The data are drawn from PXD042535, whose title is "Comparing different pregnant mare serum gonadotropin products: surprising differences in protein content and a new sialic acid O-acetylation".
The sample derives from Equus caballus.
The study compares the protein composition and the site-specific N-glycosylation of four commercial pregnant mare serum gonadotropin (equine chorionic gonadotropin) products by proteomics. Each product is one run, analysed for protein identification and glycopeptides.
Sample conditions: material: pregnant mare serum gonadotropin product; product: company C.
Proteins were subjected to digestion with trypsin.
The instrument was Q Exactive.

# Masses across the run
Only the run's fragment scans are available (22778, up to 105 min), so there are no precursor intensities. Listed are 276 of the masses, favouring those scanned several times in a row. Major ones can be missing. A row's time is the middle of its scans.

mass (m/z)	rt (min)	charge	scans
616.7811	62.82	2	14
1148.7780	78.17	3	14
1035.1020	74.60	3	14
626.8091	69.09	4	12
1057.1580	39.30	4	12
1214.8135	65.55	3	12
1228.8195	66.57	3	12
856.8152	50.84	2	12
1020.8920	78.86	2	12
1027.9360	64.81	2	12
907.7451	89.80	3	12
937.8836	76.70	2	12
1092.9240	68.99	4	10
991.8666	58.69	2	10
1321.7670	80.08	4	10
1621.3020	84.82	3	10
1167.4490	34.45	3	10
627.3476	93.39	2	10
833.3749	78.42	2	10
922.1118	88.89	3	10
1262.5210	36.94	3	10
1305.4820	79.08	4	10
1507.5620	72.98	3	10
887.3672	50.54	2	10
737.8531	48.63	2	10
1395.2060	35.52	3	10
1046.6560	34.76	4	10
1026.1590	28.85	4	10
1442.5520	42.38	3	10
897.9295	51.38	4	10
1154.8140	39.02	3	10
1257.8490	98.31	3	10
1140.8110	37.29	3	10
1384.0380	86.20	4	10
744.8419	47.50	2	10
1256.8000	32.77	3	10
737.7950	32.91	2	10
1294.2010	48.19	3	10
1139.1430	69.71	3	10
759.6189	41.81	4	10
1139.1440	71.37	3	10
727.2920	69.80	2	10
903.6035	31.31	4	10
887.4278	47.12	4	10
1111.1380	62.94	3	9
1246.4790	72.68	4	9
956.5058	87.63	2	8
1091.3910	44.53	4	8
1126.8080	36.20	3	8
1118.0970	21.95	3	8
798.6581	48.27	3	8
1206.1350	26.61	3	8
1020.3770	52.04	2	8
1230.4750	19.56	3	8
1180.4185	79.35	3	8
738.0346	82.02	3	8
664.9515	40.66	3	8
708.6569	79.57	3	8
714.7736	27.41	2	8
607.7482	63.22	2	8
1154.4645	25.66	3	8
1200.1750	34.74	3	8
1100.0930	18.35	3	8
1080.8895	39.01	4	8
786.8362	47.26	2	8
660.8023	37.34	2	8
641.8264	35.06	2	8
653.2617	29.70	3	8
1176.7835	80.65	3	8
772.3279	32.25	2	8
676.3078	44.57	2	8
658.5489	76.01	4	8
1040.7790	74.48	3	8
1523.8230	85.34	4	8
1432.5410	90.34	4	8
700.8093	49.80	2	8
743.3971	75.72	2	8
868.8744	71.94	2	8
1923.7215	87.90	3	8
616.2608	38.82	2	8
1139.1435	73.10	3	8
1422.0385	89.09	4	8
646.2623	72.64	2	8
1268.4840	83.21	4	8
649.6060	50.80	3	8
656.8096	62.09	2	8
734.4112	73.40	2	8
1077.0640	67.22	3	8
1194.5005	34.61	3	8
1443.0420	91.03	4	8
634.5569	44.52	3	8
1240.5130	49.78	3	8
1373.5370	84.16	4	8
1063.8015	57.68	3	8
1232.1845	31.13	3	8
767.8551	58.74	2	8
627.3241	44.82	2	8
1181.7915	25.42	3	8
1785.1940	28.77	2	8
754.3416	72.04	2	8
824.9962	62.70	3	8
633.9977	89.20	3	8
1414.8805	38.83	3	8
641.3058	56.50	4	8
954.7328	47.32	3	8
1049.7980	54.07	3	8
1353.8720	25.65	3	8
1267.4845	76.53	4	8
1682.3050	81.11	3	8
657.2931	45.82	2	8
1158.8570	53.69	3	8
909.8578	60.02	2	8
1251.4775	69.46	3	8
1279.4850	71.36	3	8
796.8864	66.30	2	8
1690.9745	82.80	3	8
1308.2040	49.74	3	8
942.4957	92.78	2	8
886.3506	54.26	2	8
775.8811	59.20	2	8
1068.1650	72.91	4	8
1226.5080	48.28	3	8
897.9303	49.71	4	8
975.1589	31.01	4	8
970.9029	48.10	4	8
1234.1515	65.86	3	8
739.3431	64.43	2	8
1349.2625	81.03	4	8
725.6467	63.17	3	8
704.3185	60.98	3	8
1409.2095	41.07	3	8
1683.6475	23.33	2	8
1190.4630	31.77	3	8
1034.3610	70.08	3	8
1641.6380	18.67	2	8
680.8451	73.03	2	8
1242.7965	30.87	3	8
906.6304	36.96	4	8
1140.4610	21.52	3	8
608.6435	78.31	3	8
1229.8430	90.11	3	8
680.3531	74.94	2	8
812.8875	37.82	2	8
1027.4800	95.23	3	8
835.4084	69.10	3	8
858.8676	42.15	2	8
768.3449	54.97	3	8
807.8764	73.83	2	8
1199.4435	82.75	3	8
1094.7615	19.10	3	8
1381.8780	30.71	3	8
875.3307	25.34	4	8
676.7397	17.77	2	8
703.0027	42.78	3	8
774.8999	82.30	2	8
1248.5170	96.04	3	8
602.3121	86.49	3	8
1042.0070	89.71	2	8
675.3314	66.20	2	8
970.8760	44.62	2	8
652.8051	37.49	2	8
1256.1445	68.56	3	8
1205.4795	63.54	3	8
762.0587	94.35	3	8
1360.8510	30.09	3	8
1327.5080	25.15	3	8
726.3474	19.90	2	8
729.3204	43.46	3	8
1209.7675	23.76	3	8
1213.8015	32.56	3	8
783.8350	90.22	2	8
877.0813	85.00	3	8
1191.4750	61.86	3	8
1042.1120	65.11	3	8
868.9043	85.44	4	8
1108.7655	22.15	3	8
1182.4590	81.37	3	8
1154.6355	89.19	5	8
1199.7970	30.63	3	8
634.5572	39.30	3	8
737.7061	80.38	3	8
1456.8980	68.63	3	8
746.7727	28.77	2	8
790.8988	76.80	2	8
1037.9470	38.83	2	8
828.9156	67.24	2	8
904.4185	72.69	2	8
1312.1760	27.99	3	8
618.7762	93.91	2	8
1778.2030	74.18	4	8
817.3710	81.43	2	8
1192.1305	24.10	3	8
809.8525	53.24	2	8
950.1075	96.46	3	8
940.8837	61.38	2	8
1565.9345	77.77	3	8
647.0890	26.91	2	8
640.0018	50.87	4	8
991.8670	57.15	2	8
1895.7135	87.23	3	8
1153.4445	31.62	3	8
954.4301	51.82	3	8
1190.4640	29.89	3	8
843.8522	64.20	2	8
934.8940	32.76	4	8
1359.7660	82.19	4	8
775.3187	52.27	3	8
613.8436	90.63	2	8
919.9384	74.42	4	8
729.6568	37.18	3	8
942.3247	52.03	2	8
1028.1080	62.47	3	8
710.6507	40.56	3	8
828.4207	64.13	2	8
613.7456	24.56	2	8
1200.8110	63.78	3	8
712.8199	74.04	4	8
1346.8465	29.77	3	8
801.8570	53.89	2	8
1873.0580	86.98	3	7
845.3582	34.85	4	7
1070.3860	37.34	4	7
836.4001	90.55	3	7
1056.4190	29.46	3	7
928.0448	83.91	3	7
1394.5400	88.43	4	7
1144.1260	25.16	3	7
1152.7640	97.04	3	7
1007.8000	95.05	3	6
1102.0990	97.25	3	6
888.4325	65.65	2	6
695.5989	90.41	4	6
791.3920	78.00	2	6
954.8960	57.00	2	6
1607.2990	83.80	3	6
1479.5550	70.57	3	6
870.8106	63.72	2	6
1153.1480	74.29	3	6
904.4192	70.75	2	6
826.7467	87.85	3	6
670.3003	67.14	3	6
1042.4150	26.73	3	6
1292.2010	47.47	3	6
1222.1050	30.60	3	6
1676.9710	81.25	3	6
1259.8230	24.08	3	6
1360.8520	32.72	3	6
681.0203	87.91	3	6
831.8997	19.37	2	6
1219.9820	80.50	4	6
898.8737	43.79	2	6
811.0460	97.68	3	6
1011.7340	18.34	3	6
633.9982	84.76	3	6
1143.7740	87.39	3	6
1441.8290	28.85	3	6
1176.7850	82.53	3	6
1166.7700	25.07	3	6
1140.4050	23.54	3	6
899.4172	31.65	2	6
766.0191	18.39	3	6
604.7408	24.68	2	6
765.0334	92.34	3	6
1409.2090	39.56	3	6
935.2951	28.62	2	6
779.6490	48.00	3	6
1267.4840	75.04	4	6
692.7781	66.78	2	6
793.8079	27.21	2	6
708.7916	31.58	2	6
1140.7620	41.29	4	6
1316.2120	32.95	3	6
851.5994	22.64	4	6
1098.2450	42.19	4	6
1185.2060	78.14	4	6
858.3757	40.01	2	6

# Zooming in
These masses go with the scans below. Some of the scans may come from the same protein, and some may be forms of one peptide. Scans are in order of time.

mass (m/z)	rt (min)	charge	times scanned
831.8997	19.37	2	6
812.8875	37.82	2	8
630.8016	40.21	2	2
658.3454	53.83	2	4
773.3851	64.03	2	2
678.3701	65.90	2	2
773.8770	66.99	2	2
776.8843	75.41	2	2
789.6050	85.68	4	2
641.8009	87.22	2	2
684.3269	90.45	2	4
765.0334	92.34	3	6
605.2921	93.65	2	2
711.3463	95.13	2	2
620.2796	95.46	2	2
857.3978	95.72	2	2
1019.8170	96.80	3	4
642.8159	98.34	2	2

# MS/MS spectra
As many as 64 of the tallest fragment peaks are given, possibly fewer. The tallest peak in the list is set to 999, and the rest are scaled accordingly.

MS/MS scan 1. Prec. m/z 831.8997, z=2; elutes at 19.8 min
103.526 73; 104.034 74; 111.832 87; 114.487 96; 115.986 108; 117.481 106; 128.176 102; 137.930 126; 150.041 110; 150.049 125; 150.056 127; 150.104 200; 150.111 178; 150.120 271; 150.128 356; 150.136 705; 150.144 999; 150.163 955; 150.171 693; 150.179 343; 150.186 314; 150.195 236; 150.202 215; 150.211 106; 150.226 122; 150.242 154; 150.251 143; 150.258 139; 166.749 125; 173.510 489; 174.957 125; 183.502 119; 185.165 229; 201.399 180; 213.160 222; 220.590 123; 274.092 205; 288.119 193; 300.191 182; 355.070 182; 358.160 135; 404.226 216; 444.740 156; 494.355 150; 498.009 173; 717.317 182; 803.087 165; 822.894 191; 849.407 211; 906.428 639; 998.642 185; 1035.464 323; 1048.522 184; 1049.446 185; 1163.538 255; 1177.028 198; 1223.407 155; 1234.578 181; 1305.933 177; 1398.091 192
Peak labels: 404.226 = y4 | 849.407 = y9 | 906.428 = y10 +G | 1035.464 = y11 +E | 1163.538 = y12 +Q | 1234.578 = y13 +A | 213.160 = b2 +VI | 300.191 = b3 +S | 717.317 = y15-NH3 2+ | 185.165 = a2 | 822.894 = parent-H2O 2+ | 288.119 = SEA internal
Plausible peptides:
  VISEAQEGTSEGATGAR - 0.99

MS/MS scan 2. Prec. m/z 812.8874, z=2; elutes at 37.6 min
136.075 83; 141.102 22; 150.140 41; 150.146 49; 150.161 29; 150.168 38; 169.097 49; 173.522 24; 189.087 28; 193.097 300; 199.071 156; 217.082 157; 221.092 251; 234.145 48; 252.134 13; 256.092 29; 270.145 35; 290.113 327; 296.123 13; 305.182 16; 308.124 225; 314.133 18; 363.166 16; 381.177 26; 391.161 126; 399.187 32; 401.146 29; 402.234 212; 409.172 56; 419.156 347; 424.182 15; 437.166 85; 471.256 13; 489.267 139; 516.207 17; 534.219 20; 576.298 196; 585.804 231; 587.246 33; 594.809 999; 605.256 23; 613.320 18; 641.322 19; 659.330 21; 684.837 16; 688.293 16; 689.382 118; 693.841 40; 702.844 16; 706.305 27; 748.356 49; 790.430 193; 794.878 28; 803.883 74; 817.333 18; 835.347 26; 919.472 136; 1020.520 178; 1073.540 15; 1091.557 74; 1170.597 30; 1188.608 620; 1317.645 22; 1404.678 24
Peak labels: 234.145 = y2 +SK | 305.182 = y3 +A | 402.234 = y4 +P | 489.267 = y5 +S | 576.298 = y6 +S | 689.382 = y7 +L | 790.430 = y8 +T | 919.472 = y9 +E | 1020.520 = y10 +T | 1091.557 = y11 +A | 1188.608 = y12 +P | 594.809 = y12 2+ | 1317.645 = y13 +E | 659.330 = y13 2+ | 1404.678 = y14 +S | 702.844 = y14 2+ | 221.092 = b2 +GY | 308.124 = b3 +S | 437.166 = b4 +E | 534.219 = b5 +P | 605.256 = b6 +A | 706.305 = b7 +T | 835.347 = b8 +E | 471.256 = y5-H2O | 1073.540 = y11-H2O | 1170.597 = y12-H2O | 585.804 = y12-H2O 2+ | 693.841 = y14-H2O 2+ | 290.113 = b3-H2O | 419.156 = b4-H2O | 516.207 = b5-H2O | 587.246 = b6-H2O | 688.293 = b7-H2O | 817.333 = b8-H2O | 193.097 = a2 | 409.172 = a4 | 803.883 = parent-H2O 2+ | 141.102 = PA-CO internal | 169.097 = PA internal | 189.087 = SE-CO internal | 199.071 = SE-H2O internal | 217.082 = SE internal | 252.134 = PAT-H2O internal | 270.145 = PAT internal | 296.123 = SEP-H2O internal | 314.133 = SEP internal | 399.187 = EPAT internal | 613.320 = PATETL internal | 136.075 = imm(Y)
Plausible peptides:
  GYSEPATETLSSPASK - 0.99

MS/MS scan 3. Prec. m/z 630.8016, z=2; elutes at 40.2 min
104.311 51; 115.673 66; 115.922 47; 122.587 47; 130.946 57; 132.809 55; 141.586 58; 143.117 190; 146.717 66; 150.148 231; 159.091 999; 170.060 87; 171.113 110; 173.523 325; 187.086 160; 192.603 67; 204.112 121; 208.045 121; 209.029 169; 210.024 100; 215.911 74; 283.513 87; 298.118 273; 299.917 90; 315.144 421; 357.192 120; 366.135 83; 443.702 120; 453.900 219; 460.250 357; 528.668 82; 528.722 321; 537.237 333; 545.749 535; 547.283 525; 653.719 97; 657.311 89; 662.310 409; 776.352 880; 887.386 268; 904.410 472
Peak labels: 460.250 = y4 | 547.283 = y5 +S | 662.310 = y6 +D | 776.352 = y7 +N | 904.410 = y8 +Q | 545.749 = y9 2+ +W | 171.113 = b2 +GL | 357.192 = b3 +W | 887.386 = y8-NH3 | 443.702 = y8-H2O 2+ | 537.237 = y9-NH3 2+ | 143.117 = a2 | 315.144 = WQ internal | 159.091 = imm(W)
Plausible peptides:
  GLWQNDSPTSR - 0.99

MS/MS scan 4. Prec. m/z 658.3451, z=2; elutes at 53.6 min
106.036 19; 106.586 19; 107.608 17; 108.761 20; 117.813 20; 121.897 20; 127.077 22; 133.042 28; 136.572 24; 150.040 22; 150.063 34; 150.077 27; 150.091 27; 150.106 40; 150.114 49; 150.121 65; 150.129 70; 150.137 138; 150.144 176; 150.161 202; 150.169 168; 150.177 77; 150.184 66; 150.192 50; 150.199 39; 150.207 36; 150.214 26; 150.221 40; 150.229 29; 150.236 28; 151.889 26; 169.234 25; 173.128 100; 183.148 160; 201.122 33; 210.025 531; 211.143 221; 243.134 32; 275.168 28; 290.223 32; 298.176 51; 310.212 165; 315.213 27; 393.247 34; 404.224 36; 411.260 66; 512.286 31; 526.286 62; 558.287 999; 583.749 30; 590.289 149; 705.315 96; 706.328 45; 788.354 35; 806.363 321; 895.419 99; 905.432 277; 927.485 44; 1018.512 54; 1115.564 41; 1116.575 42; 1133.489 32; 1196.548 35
Peak labels: 404.224 = y4 | 590.289 = y6 +GE | 705.315 = y7 +D | 806.363 = y8 +T | 905.432 = y9 +V | 1018.512 = y10 +L | 1115.564 = y11 +P | 558.287 = y11 2+ | 201.122 = b2 +SL | 298.176 = b3 +P | 411.260 = b4 +L | 788.354 = y8-H2O | 393.247 = b4-H2O | 173.128 = a2 | 183.148 = LP-CO internal | 211.143 = LP internal | 310.212 = PLV internal | 526.286 = PLVTD internal | 1116.575 = y11 iso1
Plausible peptides:
  SLPLVTDGEGTAR - 0.99

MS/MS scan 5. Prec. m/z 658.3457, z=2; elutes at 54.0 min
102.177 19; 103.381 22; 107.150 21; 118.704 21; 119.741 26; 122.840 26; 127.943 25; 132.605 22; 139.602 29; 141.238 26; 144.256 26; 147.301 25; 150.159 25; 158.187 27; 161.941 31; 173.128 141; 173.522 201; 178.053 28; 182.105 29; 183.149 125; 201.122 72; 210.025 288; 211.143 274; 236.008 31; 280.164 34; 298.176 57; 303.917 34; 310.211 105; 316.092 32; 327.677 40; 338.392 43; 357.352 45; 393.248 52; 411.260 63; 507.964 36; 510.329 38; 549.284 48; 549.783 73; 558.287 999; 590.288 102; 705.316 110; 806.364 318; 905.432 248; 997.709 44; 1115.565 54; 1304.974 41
The same precursor as scan 4 and at about the same time. The peaks in common include that scan's b3, b4, y6, y7, y8, y9, y11 and y11 2+.
Peak labels: 590.288 = y6 | 705.316 = y7 +D | 806.364 = y8 +T | 905.432 = y9 +V | 1115.565 = y11 +PL | 558.287 = y11 2+ | 201.122 = b2 +SL | 298.176 = b3 +P | 411.260 = b4 +L | 510.329 = b5 +V | 549.284 = y11-H2O 2+ | 280.164 = b3-H2O | 393.248 = b4-H2O | 173.128 = a2 | 183.149 = LP-CO internal | 211.143 = LP internal | 310.211 = PLV internal
Plausible peptides:
  SLPLVTDGEGTAR - 0.99

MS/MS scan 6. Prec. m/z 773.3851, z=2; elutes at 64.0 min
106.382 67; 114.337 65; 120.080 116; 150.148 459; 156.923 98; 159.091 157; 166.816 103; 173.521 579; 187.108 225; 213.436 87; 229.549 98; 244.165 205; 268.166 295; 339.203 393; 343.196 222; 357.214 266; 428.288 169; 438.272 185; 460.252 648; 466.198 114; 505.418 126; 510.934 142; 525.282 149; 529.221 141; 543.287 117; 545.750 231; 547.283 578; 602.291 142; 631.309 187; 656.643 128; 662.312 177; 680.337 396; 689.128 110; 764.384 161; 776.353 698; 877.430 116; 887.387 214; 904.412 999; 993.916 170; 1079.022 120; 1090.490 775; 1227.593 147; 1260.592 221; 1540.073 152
Relative to scan 3, the neutral mass is about 285.17 Da heavier. The peaks in common include scan 3's y4, y5, y6, y7, y8 and y9 2+.
Peak labels: 460.252 = y4 | 547.283 = y5 +S | 662.312 = y6 +D | 776.353 = y7 +N | 904.412 = y8 +Q | 1090.490 = y9 +W | 545.750 = y9 2+ | 602.291 = y10 2+ +L | 1260.592 = y11 +G | 680.337 = y12 2+ +V | 187.108 = b2 +VS | 343.196 = b4 +VG | 887.387 = y8-NH3 | 268.166 = b3-H2O | 438.272 = b5-H2O | 764.384 = parent-H2O 2+ | 357.214 = SVGL internal | 159.091 = imm(W)
Plausible peptides:
  VSVGLWQNDSPTSR - 0.99

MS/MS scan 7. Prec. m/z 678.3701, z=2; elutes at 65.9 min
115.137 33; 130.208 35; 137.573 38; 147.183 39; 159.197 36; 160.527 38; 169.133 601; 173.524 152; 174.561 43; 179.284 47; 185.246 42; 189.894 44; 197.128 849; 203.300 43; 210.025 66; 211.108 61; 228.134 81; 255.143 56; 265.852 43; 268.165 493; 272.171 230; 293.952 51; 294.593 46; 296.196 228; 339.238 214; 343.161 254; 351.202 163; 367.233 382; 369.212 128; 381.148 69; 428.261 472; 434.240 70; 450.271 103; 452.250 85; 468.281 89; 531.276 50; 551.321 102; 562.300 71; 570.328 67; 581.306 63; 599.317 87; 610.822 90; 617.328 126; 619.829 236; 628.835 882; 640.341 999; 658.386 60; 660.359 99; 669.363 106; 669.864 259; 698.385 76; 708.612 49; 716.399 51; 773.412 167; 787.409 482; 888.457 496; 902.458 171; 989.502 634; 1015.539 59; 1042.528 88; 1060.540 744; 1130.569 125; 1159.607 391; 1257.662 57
Peak labels: 272.171 = y2 +PR | 428.261 = y4 +GV | 640.341 = y6 +PD | 787.409 = y7 +F | 888.457 = y8 +T | 989.502 = y9 +T | 1060.540 = y10 +A | 1159.607 = y11 +V | 628.835 = y12 2+ +P | 197.128 = b2 +VP | 296.196 = b3 +V | 367.233 = b4 +A | 468.281 = b5 +T | 716.399 = b7 +TF | 255.143 = y2-NH3 | 1042.528 = y10-H2O | 619.829 = y12-H2O 2+ | 450.271 = b5-H2O | 551.321 = b6-H2O | 698.385 = b7-H2O | 169.133 = a2 | 339.238 = a4 | 669.363 = parent-H2O 2+ | 268.165 = PVA internal | 369.212 = PVAT internal | 617.328 = PVATTF internal
Plausible peptides:
  VPVATTFPDGVPR - 0.99

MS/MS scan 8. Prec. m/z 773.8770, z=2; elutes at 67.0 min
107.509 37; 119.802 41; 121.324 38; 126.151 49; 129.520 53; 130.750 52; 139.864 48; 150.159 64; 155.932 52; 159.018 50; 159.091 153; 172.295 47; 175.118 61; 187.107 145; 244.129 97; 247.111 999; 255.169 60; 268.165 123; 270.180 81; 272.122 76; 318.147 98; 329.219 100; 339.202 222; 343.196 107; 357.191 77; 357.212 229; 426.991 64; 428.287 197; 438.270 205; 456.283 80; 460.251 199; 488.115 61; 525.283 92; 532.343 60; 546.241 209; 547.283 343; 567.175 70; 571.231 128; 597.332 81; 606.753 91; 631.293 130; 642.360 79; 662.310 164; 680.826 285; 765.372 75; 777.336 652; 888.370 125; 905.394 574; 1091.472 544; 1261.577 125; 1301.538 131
Against scan 6, this peptide measures about 0.98 Da heavier. Shared peaks include scan 6's b2, b4, y4, y5 and y6. Moved by the same mass, divided by the ion's charge: that scan's y7 to 777.336, y8 to 905.394, y9 to 1091.472, y9 2+ to 546.241, y11 to 1261.577.
Peak labels: 175.118 = y1 +R | 460.251 = y4 +PTS | 547.283 = y5 +S | 662.310 = y6 +D | 777.336 = y7 +N[Deamidated] | 905.394 = y8 +Q | 1091.472 = y9 +W | 546.241 = y9 2+ | 1261.577 = y11 +GL | 631.293 = y11 2+ | 680.826 = y12 2+ +V | 187.107 = b2 +VS | 343.196 = b4 +VG | 456.283 = b5 +L | 642.360 = b6 +W | 888.370 = y8-NH3 | 268.165 = b3-H2O | 438.270 = b5-H2O | 428.287 = a5 | 244.129 = SVG internal | 270.180 = VGL internal | 357.191 = GLW internal | 357.212 = SVGL internal | 159.091 = imm(W)
Plausible peptides:
  VSVGLWQN[Deamidated]DSPTSR - 0.99

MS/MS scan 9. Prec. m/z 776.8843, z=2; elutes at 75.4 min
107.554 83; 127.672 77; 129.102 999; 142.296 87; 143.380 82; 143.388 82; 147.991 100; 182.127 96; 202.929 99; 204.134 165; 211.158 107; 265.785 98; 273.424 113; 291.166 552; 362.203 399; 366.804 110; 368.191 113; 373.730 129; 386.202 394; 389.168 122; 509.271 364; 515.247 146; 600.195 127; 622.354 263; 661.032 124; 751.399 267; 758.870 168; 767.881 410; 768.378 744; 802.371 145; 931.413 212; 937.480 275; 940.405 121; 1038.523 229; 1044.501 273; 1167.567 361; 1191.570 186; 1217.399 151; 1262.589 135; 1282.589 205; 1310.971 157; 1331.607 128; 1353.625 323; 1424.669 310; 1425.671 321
Peak labels: 204.134 = y2 +GK | 291.166 = y3 +S | 362.203 = y4 +A | 509.271 = y5 +F | 622.354 = y6 +L | 751.399 = y7 +E | 937.480 = y8 +W | 1038.523 = y9 +T | 1167.567 = y10 +E | 1282.589 = y11 +D | 1353.625 = y12 +A | 1424.669 = y13 +A | 386.202 = b4 | 515.247 = b5 +E | 802.371 = b7 +TW | 931.413 = b8 +E | 1044.501 = b9 +L | 1191.570 = b10 +F | 129.102 = y1-H2O | 182.127 = b2-H2O | 368.191 = b4-H2O | 767.881 = parent-H2O 2+ | 768.378 = parent-NH3 2+ | 1425.671 = y13 iso1
Plausible peptides:
  KAADETWELFASGK - 0.99

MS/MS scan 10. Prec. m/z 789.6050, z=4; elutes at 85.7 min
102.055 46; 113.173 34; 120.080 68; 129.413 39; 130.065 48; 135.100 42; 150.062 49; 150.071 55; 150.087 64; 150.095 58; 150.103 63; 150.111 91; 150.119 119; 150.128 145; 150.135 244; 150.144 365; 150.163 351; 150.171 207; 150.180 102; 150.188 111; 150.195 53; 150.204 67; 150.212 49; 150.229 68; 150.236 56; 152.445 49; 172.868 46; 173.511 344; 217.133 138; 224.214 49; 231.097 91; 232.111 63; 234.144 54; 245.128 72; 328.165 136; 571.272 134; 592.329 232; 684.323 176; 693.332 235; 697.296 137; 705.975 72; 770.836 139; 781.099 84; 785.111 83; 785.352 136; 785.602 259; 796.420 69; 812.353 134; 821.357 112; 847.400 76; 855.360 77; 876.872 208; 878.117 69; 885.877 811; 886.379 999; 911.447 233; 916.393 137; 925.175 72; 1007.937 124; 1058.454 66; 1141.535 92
Peak labels: 234.144 = y2 +SK | 592.329 = y6 | 796.420 = y8 +GF | 911.447 = y9 +N[Deamidated] | 1141.535 = y11 +TE | 571.272 = y11 2+ | 693.332 = y13 2+ +PF | 785.352 = y22 3+ | 916.393 = b8 | 697.296 = b13 2+ | 770.836 = b14 2+ +F | 821.357 = b15 2+ +T | 885.877 = b16 2+ +E | 1007.937 = b18 2+ +PF | 1058.454 = b19 2+ +T | 705.975 = b19 3+ | 855.360 = b23 3+ | 684.323 = y13-H2O 2+ | 812.353 = b15-H2O 2+ | 876.872 = b16-H2O 2+ | 785.111 = parent-H2O 4+ | 217.133 = PF-CO internal | 231.097 = TE internal | 245.128 = PF internal | 102.055 = imm(E) | 120.080 = imm(F) | 886.379 = b16 2+ iso1
Plausible peptides:
  RNDEVMGNPGHGEFTEPFTEN[Deamidated]GFGLTSSK - 0.90

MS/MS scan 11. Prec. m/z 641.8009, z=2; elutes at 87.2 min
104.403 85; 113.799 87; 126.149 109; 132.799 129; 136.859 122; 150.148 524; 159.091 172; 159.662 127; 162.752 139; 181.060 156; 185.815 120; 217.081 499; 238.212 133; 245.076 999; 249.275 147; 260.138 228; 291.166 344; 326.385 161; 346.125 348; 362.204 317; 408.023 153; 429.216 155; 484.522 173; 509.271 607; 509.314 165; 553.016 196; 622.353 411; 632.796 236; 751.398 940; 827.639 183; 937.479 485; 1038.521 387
Compared with scan 9, the neutral mass is about 270.17 Da lighter. Recurring here: scan 9's y3, y4, y5, y6, y7, y8 and y9. Shifted by that mass: that scan's b5 to 245.076 (b2 here).
Peak labels: 291.166 = y3 +SGK | 362.204 = y4 +A | 509.271 = y5 +F | 622.353 = y6 +L | 751.398 = y7 +E | 937.479 = y8 +W | 1038.521 = y9 +T | 245.076 = b2 +DE | 346.125 = b3 +T | 217.081 = a2 | 632.796 = parent-H2O 2+ | 159.091 = imm(W)
Plausible peptides:
  DETWELFASGK - 0.99

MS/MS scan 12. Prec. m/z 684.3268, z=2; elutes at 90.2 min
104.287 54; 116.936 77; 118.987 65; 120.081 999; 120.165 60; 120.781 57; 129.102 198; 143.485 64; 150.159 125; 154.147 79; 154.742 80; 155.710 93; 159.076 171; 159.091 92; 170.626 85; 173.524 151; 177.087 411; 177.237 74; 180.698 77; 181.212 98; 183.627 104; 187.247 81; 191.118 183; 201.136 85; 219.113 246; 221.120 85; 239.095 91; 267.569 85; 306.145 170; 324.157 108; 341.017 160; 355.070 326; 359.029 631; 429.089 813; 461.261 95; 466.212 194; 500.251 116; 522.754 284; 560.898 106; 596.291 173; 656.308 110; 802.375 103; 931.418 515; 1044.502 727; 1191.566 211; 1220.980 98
Compared with scan 9, the neutral mass is about 185.12 Da lighter. Shared peaks include scan 9's b7, b8, b9 and b10. Moved by the same mass: scan 9's y4 to 177.087 (y2 here), y5 to 324.157 (y3 here).
Peak labels: 177.087 = y2 +AS | 324.157 = y3 +F | 802.375 = b7 | 931.418 = b8 +E | 466.212 = b8 2+ | 1044.502 = b9 +L | 522.754 = b9 2+ | 1191.566 = b10 +F | 596.291 = b10 2+ | 159.076 = y2-H2O | 306.145 = y3-H2O | 191.118 = FA-CO internal | 219.113 = FA internal | 120.081 = imm(F) | 159.091 = imm(W)
Plausible peptides:
  KAADETWELFAS - 0.80
  something else - 0.20

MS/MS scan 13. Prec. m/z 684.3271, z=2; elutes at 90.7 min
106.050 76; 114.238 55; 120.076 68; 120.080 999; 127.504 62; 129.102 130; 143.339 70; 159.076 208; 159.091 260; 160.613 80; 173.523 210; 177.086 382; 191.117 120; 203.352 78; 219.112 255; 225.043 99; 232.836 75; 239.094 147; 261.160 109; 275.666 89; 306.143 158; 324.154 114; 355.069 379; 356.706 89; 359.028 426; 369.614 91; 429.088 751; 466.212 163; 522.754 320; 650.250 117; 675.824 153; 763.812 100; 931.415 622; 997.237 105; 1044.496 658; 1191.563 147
Relative to scan 9, the neutral mass is about 185.11 Da lighter. Shared peaks include that scan's b8, b9 and b10. Moved by the same mass: that scan's y3 to 106.050 (y1 here), y4 to 177.086 (y2 here), y5 to 324.154 (y3 here).
Peak labels: 106.050 = y1 +S | 177.086 = y2 +A | 324.154 = y3 +F | 931.415 = b8 | 466.212 = b8 2+ | 1044.496 = b9 +L | 522.754 = b9 2+ | 1191.563 = b10 +F | 159.076 = y2-H2O | 306.143 = y3-H2O | 191.117 = FA-CO internal | 219.112 = FA internal | 261.160 = LF internal | 120.080 = imm(F) | 159.091 = imm(W)
Plausible peptides:
  KAADETWELFAS - 0.85
  something else - 0.15

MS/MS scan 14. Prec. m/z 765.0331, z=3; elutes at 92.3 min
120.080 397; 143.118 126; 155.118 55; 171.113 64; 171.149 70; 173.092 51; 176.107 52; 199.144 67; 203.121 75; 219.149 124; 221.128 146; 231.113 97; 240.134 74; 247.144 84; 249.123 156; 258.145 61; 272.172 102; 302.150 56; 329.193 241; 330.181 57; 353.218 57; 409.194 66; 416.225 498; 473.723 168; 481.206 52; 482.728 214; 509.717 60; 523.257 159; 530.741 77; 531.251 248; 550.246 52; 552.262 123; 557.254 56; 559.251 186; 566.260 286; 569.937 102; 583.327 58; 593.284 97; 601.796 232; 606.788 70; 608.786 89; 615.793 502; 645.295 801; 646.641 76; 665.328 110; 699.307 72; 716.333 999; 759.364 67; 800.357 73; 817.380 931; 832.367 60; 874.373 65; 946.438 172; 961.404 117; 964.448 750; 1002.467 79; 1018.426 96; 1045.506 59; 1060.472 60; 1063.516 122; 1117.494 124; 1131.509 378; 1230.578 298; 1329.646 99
Peak labels: 272.172 = y2 +PR | 329.193 = y3 +G | 416.225 = y4 +S | 531.251 = y5 +D | 645.295 = y6 +N | 716.333 = y7 +A | 817.380 = y8 +T | 409.194 = y8 2+ | 964.448 = y9 +F | 482.728 = y9 2+ | 1063.516 = y10 +V | 171.113 = b2 +GI | 258.145 = b3 +S | 1002.467 = b9 | 1131.509 = b10 +E | 566.260 = b10 2+ | 1230.578 = b11 +V | 615.793 = b11 2+ | 1329.646 = b12 +V | 665.328 = b12 2+ | 699.307 = y7-NH3 | 800.357 = y8-NH3 | 946.438 = y9-H2O | 473.723 = y9-H2O 2+ | 1045.506 = y10-H2O | 523.257 = y10-H2O 2+ | 240.134 = b3-H2O | 557.254 = b10-H2O 2+ | 606.788 = b11-H2O 2+ | 143.118 = a2 | 759.364 = parent-NH3 3+ | 171.149 = VV-CO internal | 173.092 = TA internal | 199.144 = VV internal | 219.149 = VF-CO internal | 221.128 = FT-CO internal | 231.113 = FT-H2O internal | 247.144 = VF internal | 249.123 = FT internal | 120.080 = imm(F)
Plausible peptides:
  GISPFHEYAEVVFTANDSGPR - 0.99

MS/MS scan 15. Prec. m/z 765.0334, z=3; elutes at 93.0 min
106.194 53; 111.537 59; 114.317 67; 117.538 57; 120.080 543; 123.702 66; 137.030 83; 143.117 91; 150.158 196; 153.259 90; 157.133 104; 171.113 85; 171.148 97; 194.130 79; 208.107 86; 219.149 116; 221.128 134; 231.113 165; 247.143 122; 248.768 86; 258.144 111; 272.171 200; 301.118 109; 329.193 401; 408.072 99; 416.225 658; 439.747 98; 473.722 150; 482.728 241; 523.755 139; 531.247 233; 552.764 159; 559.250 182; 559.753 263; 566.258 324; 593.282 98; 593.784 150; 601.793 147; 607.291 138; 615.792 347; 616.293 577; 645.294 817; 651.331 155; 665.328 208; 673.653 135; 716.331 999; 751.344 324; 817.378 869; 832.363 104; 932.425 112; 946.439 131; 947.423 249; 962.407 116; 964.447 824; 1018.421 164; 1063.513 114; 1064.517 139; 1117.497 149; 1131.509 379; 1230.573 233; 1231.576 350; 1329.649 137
The same precursor as scan 14. The peaks in common include that scan's y4, y5, y6, y7, y8, y9, y9 2+ and y10.
Peak labels: 272.171 = y2 +PR | 329.193 = y3 +G | 416.225 = y4 +S | 531.247 = y5 +D | 645.294 = y6 +N | 716.331 = y7 +A | 817.378 = y8 +T | 964.447 = y9 +F | 482.728 = y9 2+ | 1063.513 = y10 +V | 171.113 = b2 +GI | 258.144 = b3 +S | 1131.509 = b10 | 566.258 = b10 2+ | 1230.573 = b11 +V | 615.792 = b11 2+ | 1329.649 = b12 +V | 665.328 = b12 2+ | 946.439 = y9-H2O | 947.423 = y9-NH3 | 473.722 = y9-H2O 2+ | 143.117 = a2 | 219.149 = VF-CO internal | 247.143 = VF internal | 120.080 = imm(F) | 1064.517 = y10 iso1 | 1231.576 = b11 iso1
Plausible peptides:
  GISPFHEYAEVVFTANDSGPR - 0.99

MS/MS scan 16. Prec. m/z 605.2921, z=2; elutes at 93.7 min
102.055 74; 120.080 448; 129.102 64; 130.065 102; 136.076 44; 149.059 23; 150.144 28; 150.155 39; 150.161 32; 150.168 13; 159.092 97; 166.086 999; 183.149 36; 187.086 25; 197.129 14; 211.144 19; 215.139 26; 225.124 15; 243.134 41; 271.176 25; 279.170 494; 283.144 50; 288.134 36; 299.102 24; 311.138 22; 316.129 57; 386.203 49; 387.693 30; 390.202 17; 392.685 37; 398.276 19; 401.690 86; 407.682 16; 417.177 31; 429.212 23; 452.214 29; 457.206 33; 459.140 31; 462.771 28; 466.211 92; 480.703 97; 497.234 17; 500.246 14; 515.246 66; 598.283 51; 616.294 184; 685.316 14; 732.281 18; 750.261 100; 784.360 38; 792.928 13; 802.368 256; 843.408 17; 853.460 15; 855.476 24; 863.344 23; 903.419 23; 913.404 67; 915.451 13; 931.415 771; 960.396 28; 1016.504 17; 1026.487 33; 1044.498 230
Relative to scan 13, this peptide measures about 158.07 Da lighter. Recurring here: scan 13's b8, b8 2+ and b9. Moved by the same mass: scan 13's y3 to 166.086 (y1 here).
Peak labels: 166.086 = y1 +F | 279.170 = y2 +L | 271.176 = b3 +KAA | 386.203 = b4 +D | 515.246 = b5 +E | 616.294 = b6 +T | 802.368 = b7 +W | 401.690 = b7 2+ | 931.415 = b8 +E | 466.211 = b8 2+ | 1044.498 = b9 +L | 390.202 = y3-H2O | 497.234 = b5-H2O | 598.283 = b6-H2O | 784.360 = b7-H2O | 392.685 = b7-H2O 2+ | 913.404 = b8-H2O | 457.206 = b8-H2O 2+ | 1026.487 = b9-H2O | 903.419 = a8 | 1016.504 = a9 | 215.139 = EL-CO internal | 225.124 = EL-H2O internal | 243.134 = EL internal | 288.134 = TW internal | 316.129 = WE internal | 417.177 = ETW internal | 429.212 = WEL internal | 102.055 = imm(E) | 120.080 = imm(F) | 159.092 = imm(W)
Plausible peptides:
  KAADETWELF - 0.99

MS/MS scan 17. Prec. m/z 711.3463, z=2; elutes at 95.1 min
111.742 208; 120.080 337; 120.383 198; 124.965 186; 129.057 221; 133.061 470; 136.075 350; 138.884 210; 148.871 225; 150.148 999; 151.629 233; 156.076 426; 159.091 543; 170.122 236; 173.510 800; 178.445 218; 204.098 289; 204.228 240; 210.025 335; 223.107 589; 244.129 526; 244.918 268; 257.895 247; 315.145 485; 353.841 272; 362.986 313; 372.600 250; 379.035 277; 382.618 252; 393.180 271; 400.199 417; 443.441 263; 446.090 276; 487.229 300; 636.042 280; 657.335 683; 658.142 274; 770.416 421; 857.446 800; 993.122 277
Peak labels: 156.076 = y1 +H | 400.199 = y3 +PF | 487.229 = y4 +S | 657.335 = y6 +GI | 770.416 = y7 +L | 857.446 = y8 +S | 223.107 = a2 | 120.080 = imm(F) | 136.075 = imm(Y) | 159.091 = imm(W)
Plausible peptides:
  SYWQSLGISPFH - 0.99

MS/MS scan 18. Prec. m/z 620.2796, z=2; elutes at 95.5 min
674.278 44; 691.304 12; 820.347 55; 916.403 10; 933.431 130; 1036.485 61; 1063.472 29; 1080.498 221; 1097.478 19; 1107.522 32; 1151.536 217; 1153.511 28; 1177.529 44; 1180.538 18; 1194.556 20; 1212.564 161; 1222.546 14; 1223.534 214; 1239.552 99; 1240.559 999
Peak labels: 1097.478 = y9 | 674.278 = b6 | 916.403 = b8 +EL | 1063.472 = b9 +F | 1239.552 = parent
Plausible peptides:
  AADETWELFAS - 0.90

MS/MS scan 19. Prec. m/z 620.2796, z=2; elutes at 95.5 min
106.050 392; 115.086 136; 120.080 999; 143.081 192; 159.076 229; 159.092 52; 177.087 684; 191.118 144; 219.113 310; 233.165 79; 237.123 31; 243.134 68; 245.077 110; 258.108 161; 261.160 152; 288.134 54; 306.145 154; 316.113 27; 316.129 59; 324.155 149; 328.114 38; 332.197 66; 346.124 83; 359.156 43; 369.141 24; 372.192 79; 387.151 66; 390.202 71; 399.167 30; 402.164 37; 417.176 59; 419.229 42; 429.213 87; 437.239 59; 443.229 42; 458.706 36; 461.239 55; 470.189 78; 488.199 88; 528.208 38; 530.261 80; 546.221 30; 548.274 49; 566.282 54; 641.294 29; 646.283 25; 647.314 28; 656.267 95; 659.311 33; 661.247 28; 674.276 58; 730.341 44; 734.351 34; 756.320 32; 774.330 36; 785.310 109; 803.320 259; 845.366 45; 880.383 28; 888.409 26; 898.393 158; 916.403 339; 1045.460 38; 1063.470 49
Same precursor as scan 18 and at about the same time. Recurring here: that scan's b6, b8 and b9.
Peak labels: 106.050 = y1 +S | 177.087 = y2 +A | 324.155 = y3 +F | 437.239 = y4 +L | 566.282 = y5 +E | 143.081 = b2 +AA | 258.108 = b3 +D | 387.151 = b4 +E | 488.199 = b5 +T | 674.276 = b6 +W | 803.320 = b7 +E | 916.403 = b8 +L | 1063.470 = b9 +F | 159.076 = y2-H2O | 306.145 = y3-H2O | 419.229 = y4-H2O | 548.274 = y5-H2O | 734.351 = y6-H2O | 369.141 = b4-H2O | 470.189 = b5-H2O | 656.267 = b6-H2O | 785.310 = b7-H2O | 898.393 = b8-H2O | 1045.460 = b9-H2O | 115.086 = a2 | 359.156 = a4 | 646.283 = a6 | 888.409 = a8 | 191.118 = FA-CO internal | 219.113 = FA internal | 233.165 = LF-CO internal | 243.134 = EL internal | 245.077 = DE internal | 261.160 = LF internal | 288.134 = TW internal | 316.113 = ADE internal | 316.129 = WE internal | 328.114 = DET-H2O internal | 332.197 = LFA internal | 346.124 = DET internal | 372.192 = ELF-H2O internal | 390.202 = ELF internal | 399.167 = ETW-H2O internal | 417.176 = ETW internal | 429.213 = WEL internal | 461.239 = ELFA internal | 530.261 = TWEL internal | 546.221 = ETWE internal | 120.080 = imm(F) | 159.092 = imm(W)
Plausible peptides:
  AADETWELFAS - 0.99

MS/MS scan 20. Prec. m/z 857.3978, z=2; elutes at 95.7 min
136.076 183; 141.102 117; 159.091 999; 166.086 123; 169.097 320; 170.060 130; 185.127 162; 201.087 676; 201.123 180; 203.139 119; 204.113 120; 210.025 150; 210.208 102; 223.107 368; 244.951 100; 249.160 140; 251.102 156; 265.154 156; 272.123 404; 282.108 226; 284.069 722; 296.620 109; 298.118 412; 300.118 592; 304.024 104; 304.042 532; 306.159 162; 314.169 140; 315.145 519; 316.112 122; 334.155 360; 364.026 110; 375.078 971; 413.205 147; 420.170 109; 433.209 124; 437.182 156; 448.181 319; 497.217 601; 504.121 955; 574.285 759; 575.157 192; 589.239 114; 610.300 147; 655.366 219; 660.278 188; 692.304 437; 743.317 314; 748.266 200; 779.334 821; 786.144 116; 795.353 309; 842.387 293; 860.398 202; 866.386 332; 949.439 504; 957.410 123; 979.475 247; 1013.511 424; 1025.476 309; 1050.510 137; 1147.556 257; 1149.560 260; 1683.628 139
Relative to scan 17, this peptide measures about 292.10 Da heavier. Shifted by that mass: scan 17's y1 to 448.181 (y3 here), y3 to 692.304 (y5 here), y4 to 779.334 (y6 here), y6 to 949.439 (y8 here), y8 to 1149.560 (y10 here).
Peak labels: 448.181 = y3 +HEY | 692.304 = y5 +PF | 779.334 = y6 +S | 949.439 = y8 +GI | 1149.560 = y10 +SL | 251.102 = b2 +SY | 437.182 = b3 +W | 223.107 = a2 | 136.076 = imm(Y) | 159.091 = imm(W)
Plausible peptides:
  SYWQSLGISPFHEY - 0.99

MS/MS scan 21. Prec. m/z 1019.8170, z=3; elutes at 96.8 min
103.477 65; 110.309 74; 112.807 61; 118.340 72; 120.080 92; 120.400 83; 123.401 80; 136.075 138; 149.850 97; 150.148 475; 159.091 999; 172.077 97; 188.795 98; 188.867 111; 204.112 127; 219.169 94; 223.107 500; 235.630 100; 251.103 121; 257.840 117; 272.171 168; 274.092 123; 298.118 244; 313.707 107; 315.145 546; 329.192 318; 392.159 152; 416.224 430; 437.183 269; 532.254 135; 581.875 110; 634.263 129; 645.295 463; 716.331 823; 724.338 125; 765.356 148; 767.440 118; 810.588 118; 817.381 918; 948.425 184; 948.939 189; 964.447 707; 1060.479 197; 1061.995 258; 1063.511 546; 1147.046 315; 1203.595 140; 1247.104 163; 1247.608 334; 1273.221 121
Compared with scan 15, the neutral mass is about 764.35 Da heavier. Shared peaks include scan 15's y2, y3, y4, y6, y7, y8, y9 and y10. Shifted by that mass, divided by the ion's charge: scan 15's b10 2+ to 948.425 (b16 2+ here).
Peak labels: 272.171 = y2 +PR | 329.192 = y3 +G | 416.224 = y4 +S | 645.295 = y6 +ND | 716.331 = y7 +A | 817.381 = y8 +T | 964.447 = y9 +F | 1063.511 = y10 +V | 1061.995 = y19 2+ | 1147.046 = y21 2+ +GI | 1203.595 = y22 2+ +L | 1247.104 = y23 2+ +S | 251.103 = b2 +SY | 437.183 = b3 +W | 765.356 = b6 +QSL | 948.425 = b16 2+ | 634.263 = b5-H2O | 223.107 = a2 | 315.145 = WQ internal | 120.080 = imm(F) | 136.075 = imm(Y) | 159.091 = imm(W) | 1247.608 = y23 2+ iso1
Plausible peptides:
  SYWQSLGISPFHEYAEVVFTANDSGPR - 0.99

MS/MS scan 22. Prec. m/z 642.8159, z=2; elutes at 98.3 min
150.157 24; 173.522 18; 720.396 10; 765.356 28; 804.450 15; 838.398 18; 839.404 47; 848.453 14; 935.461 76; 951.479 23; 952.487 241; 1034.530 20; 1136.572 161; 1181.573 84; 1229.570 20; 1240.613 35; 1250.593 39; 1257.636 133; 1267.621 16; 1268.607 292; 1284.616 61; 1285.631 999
Peak labels: 720.396 = y7 | 848.453 = y8 +Q | 1034.530 = y9 +W | 765.356 = b6 | 935.461 = b8 +GI
Plausible peptides:
  SYWQSLGISPF - 0.90

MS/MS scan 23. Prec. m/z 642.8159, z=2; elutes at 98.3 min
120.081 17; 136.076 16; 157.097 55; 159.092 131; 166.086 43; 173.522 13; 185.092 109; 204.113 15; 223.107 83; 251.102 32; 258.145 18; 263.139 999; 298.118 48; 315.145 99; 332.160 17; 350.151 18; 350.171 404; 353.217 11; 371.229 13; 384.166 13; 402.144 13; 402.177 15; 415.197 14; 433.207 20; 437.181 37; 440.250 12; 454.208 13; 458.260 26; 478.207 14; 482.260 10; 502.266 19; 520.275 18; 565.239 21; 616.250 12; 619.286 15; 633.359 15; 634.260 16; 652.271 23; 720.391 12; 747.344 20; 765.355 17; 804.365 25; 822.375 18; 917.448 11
Against scan 17, the neutral mass is about 137.06 Da lighter. Moved by the same mass: scan 17's y3 to 263.139 (y2 here), y4 to 350.171 (y3 here), y6 to 520.275 (y5 here), y7 to 633.359 (y6 here), y8 to 720.391 (y7 here).
Peak labels: 166.086 = y1 +F | 263.139 = y2 +P | 350.171 = y3 +S | 520.275 = y5 +GI | 633.359 = y6 +L | 720.391 = y7 +S | 251.102 = b2 +SY | 437.181 = b3 +W | 565.239 = b4 +Q | 652.271 = b5 +S | 765.355 = b6 +L | 822.375 = b7 +G | 332.160 = y3-H2O | 502.266 = y5-H2O | 634.260 = b5-H2O | 747.344 = b6-H2O | 804.365 = b7-H2O | 917.448 = b8-H2O | 223.107 = a2 | 157.097 = SP-CO internal | 185.092 = SP internal | 258.145 = SLG internal | 315.145 = WQ internal | 350.151 = YW internal | 371.229 = SLGI internal | 384.166 = WQS-H2O internal | 402.177 = WQS internal | 478.207 = YWQ internal | 120.081 = imm(F) | 136.076 = imm(Y) | 159.092 = imm(W)
Plausible peptides:
  SYWQSLGISPF - 0.99

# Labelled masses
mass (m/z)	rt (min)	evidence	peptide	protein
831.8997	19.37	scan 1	VISEAQEGTSEGATGAR	HEG1
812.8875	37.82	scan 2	GYSEPATETLSSPASK	HEG1
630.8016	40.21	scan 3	GLWQNDSPTSR	HEG1
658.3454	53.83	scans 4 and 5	SLPLVTDGEGTAR	HEG1
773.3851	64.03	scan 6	VSVGLWQNDSPTSR	HEG1
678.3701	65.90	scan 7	VPVATTFPDGVPR	HEG1
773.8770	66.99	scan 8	VSVGLWQN[Deamidated]DSPTSR	HEG1
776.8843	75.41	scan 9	KAADETWELFASGK	TTR
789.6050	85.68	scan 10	RNDEVMGNPGHGEFTEPFTEN[Deamidated]GFGLTSSK	HEG1
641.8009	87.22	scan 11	DETWELFASGK	TTR
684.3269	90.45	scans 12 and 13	KAADETWELFAS	TTR
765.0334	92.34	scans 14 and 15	GISPFHEYAEVVFTANDSGPR	TTR
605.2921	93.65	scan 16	KAADETWELF	TTR
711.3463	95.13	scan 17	SYWQSLGISPFH	TTR
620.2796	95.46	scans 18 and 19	AADETWELFAS	TTR
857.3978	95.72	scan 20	SYWQSLGISPFHEY	TTR
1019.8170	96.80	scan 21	SYWQSLGISPFHEYAEVVFTANDSGPR	TTR
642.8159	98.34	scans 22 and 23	SYWQSLGISPF	TTR

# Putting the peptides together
- Scans 1, 2, 3, 4, 5, 6, 7, 8 and 10: 7 peptides of Protein HEG homolog 1 (HEG1, A0A9L0S3K4). These scans cover residues 212-224, 266-308, 333-345, 394-409 and 431-447 of its 1365 residues.
- Scans 9, 11, 13, 14, 15, 16, 17, 18, 19, 20, 21, 22 and 23: 10 peptides of Transthyretin (TTR, F6UL68). These scans cover residues 55-68 and 97-123 of its 147 residues. Scan 12 may belong here too.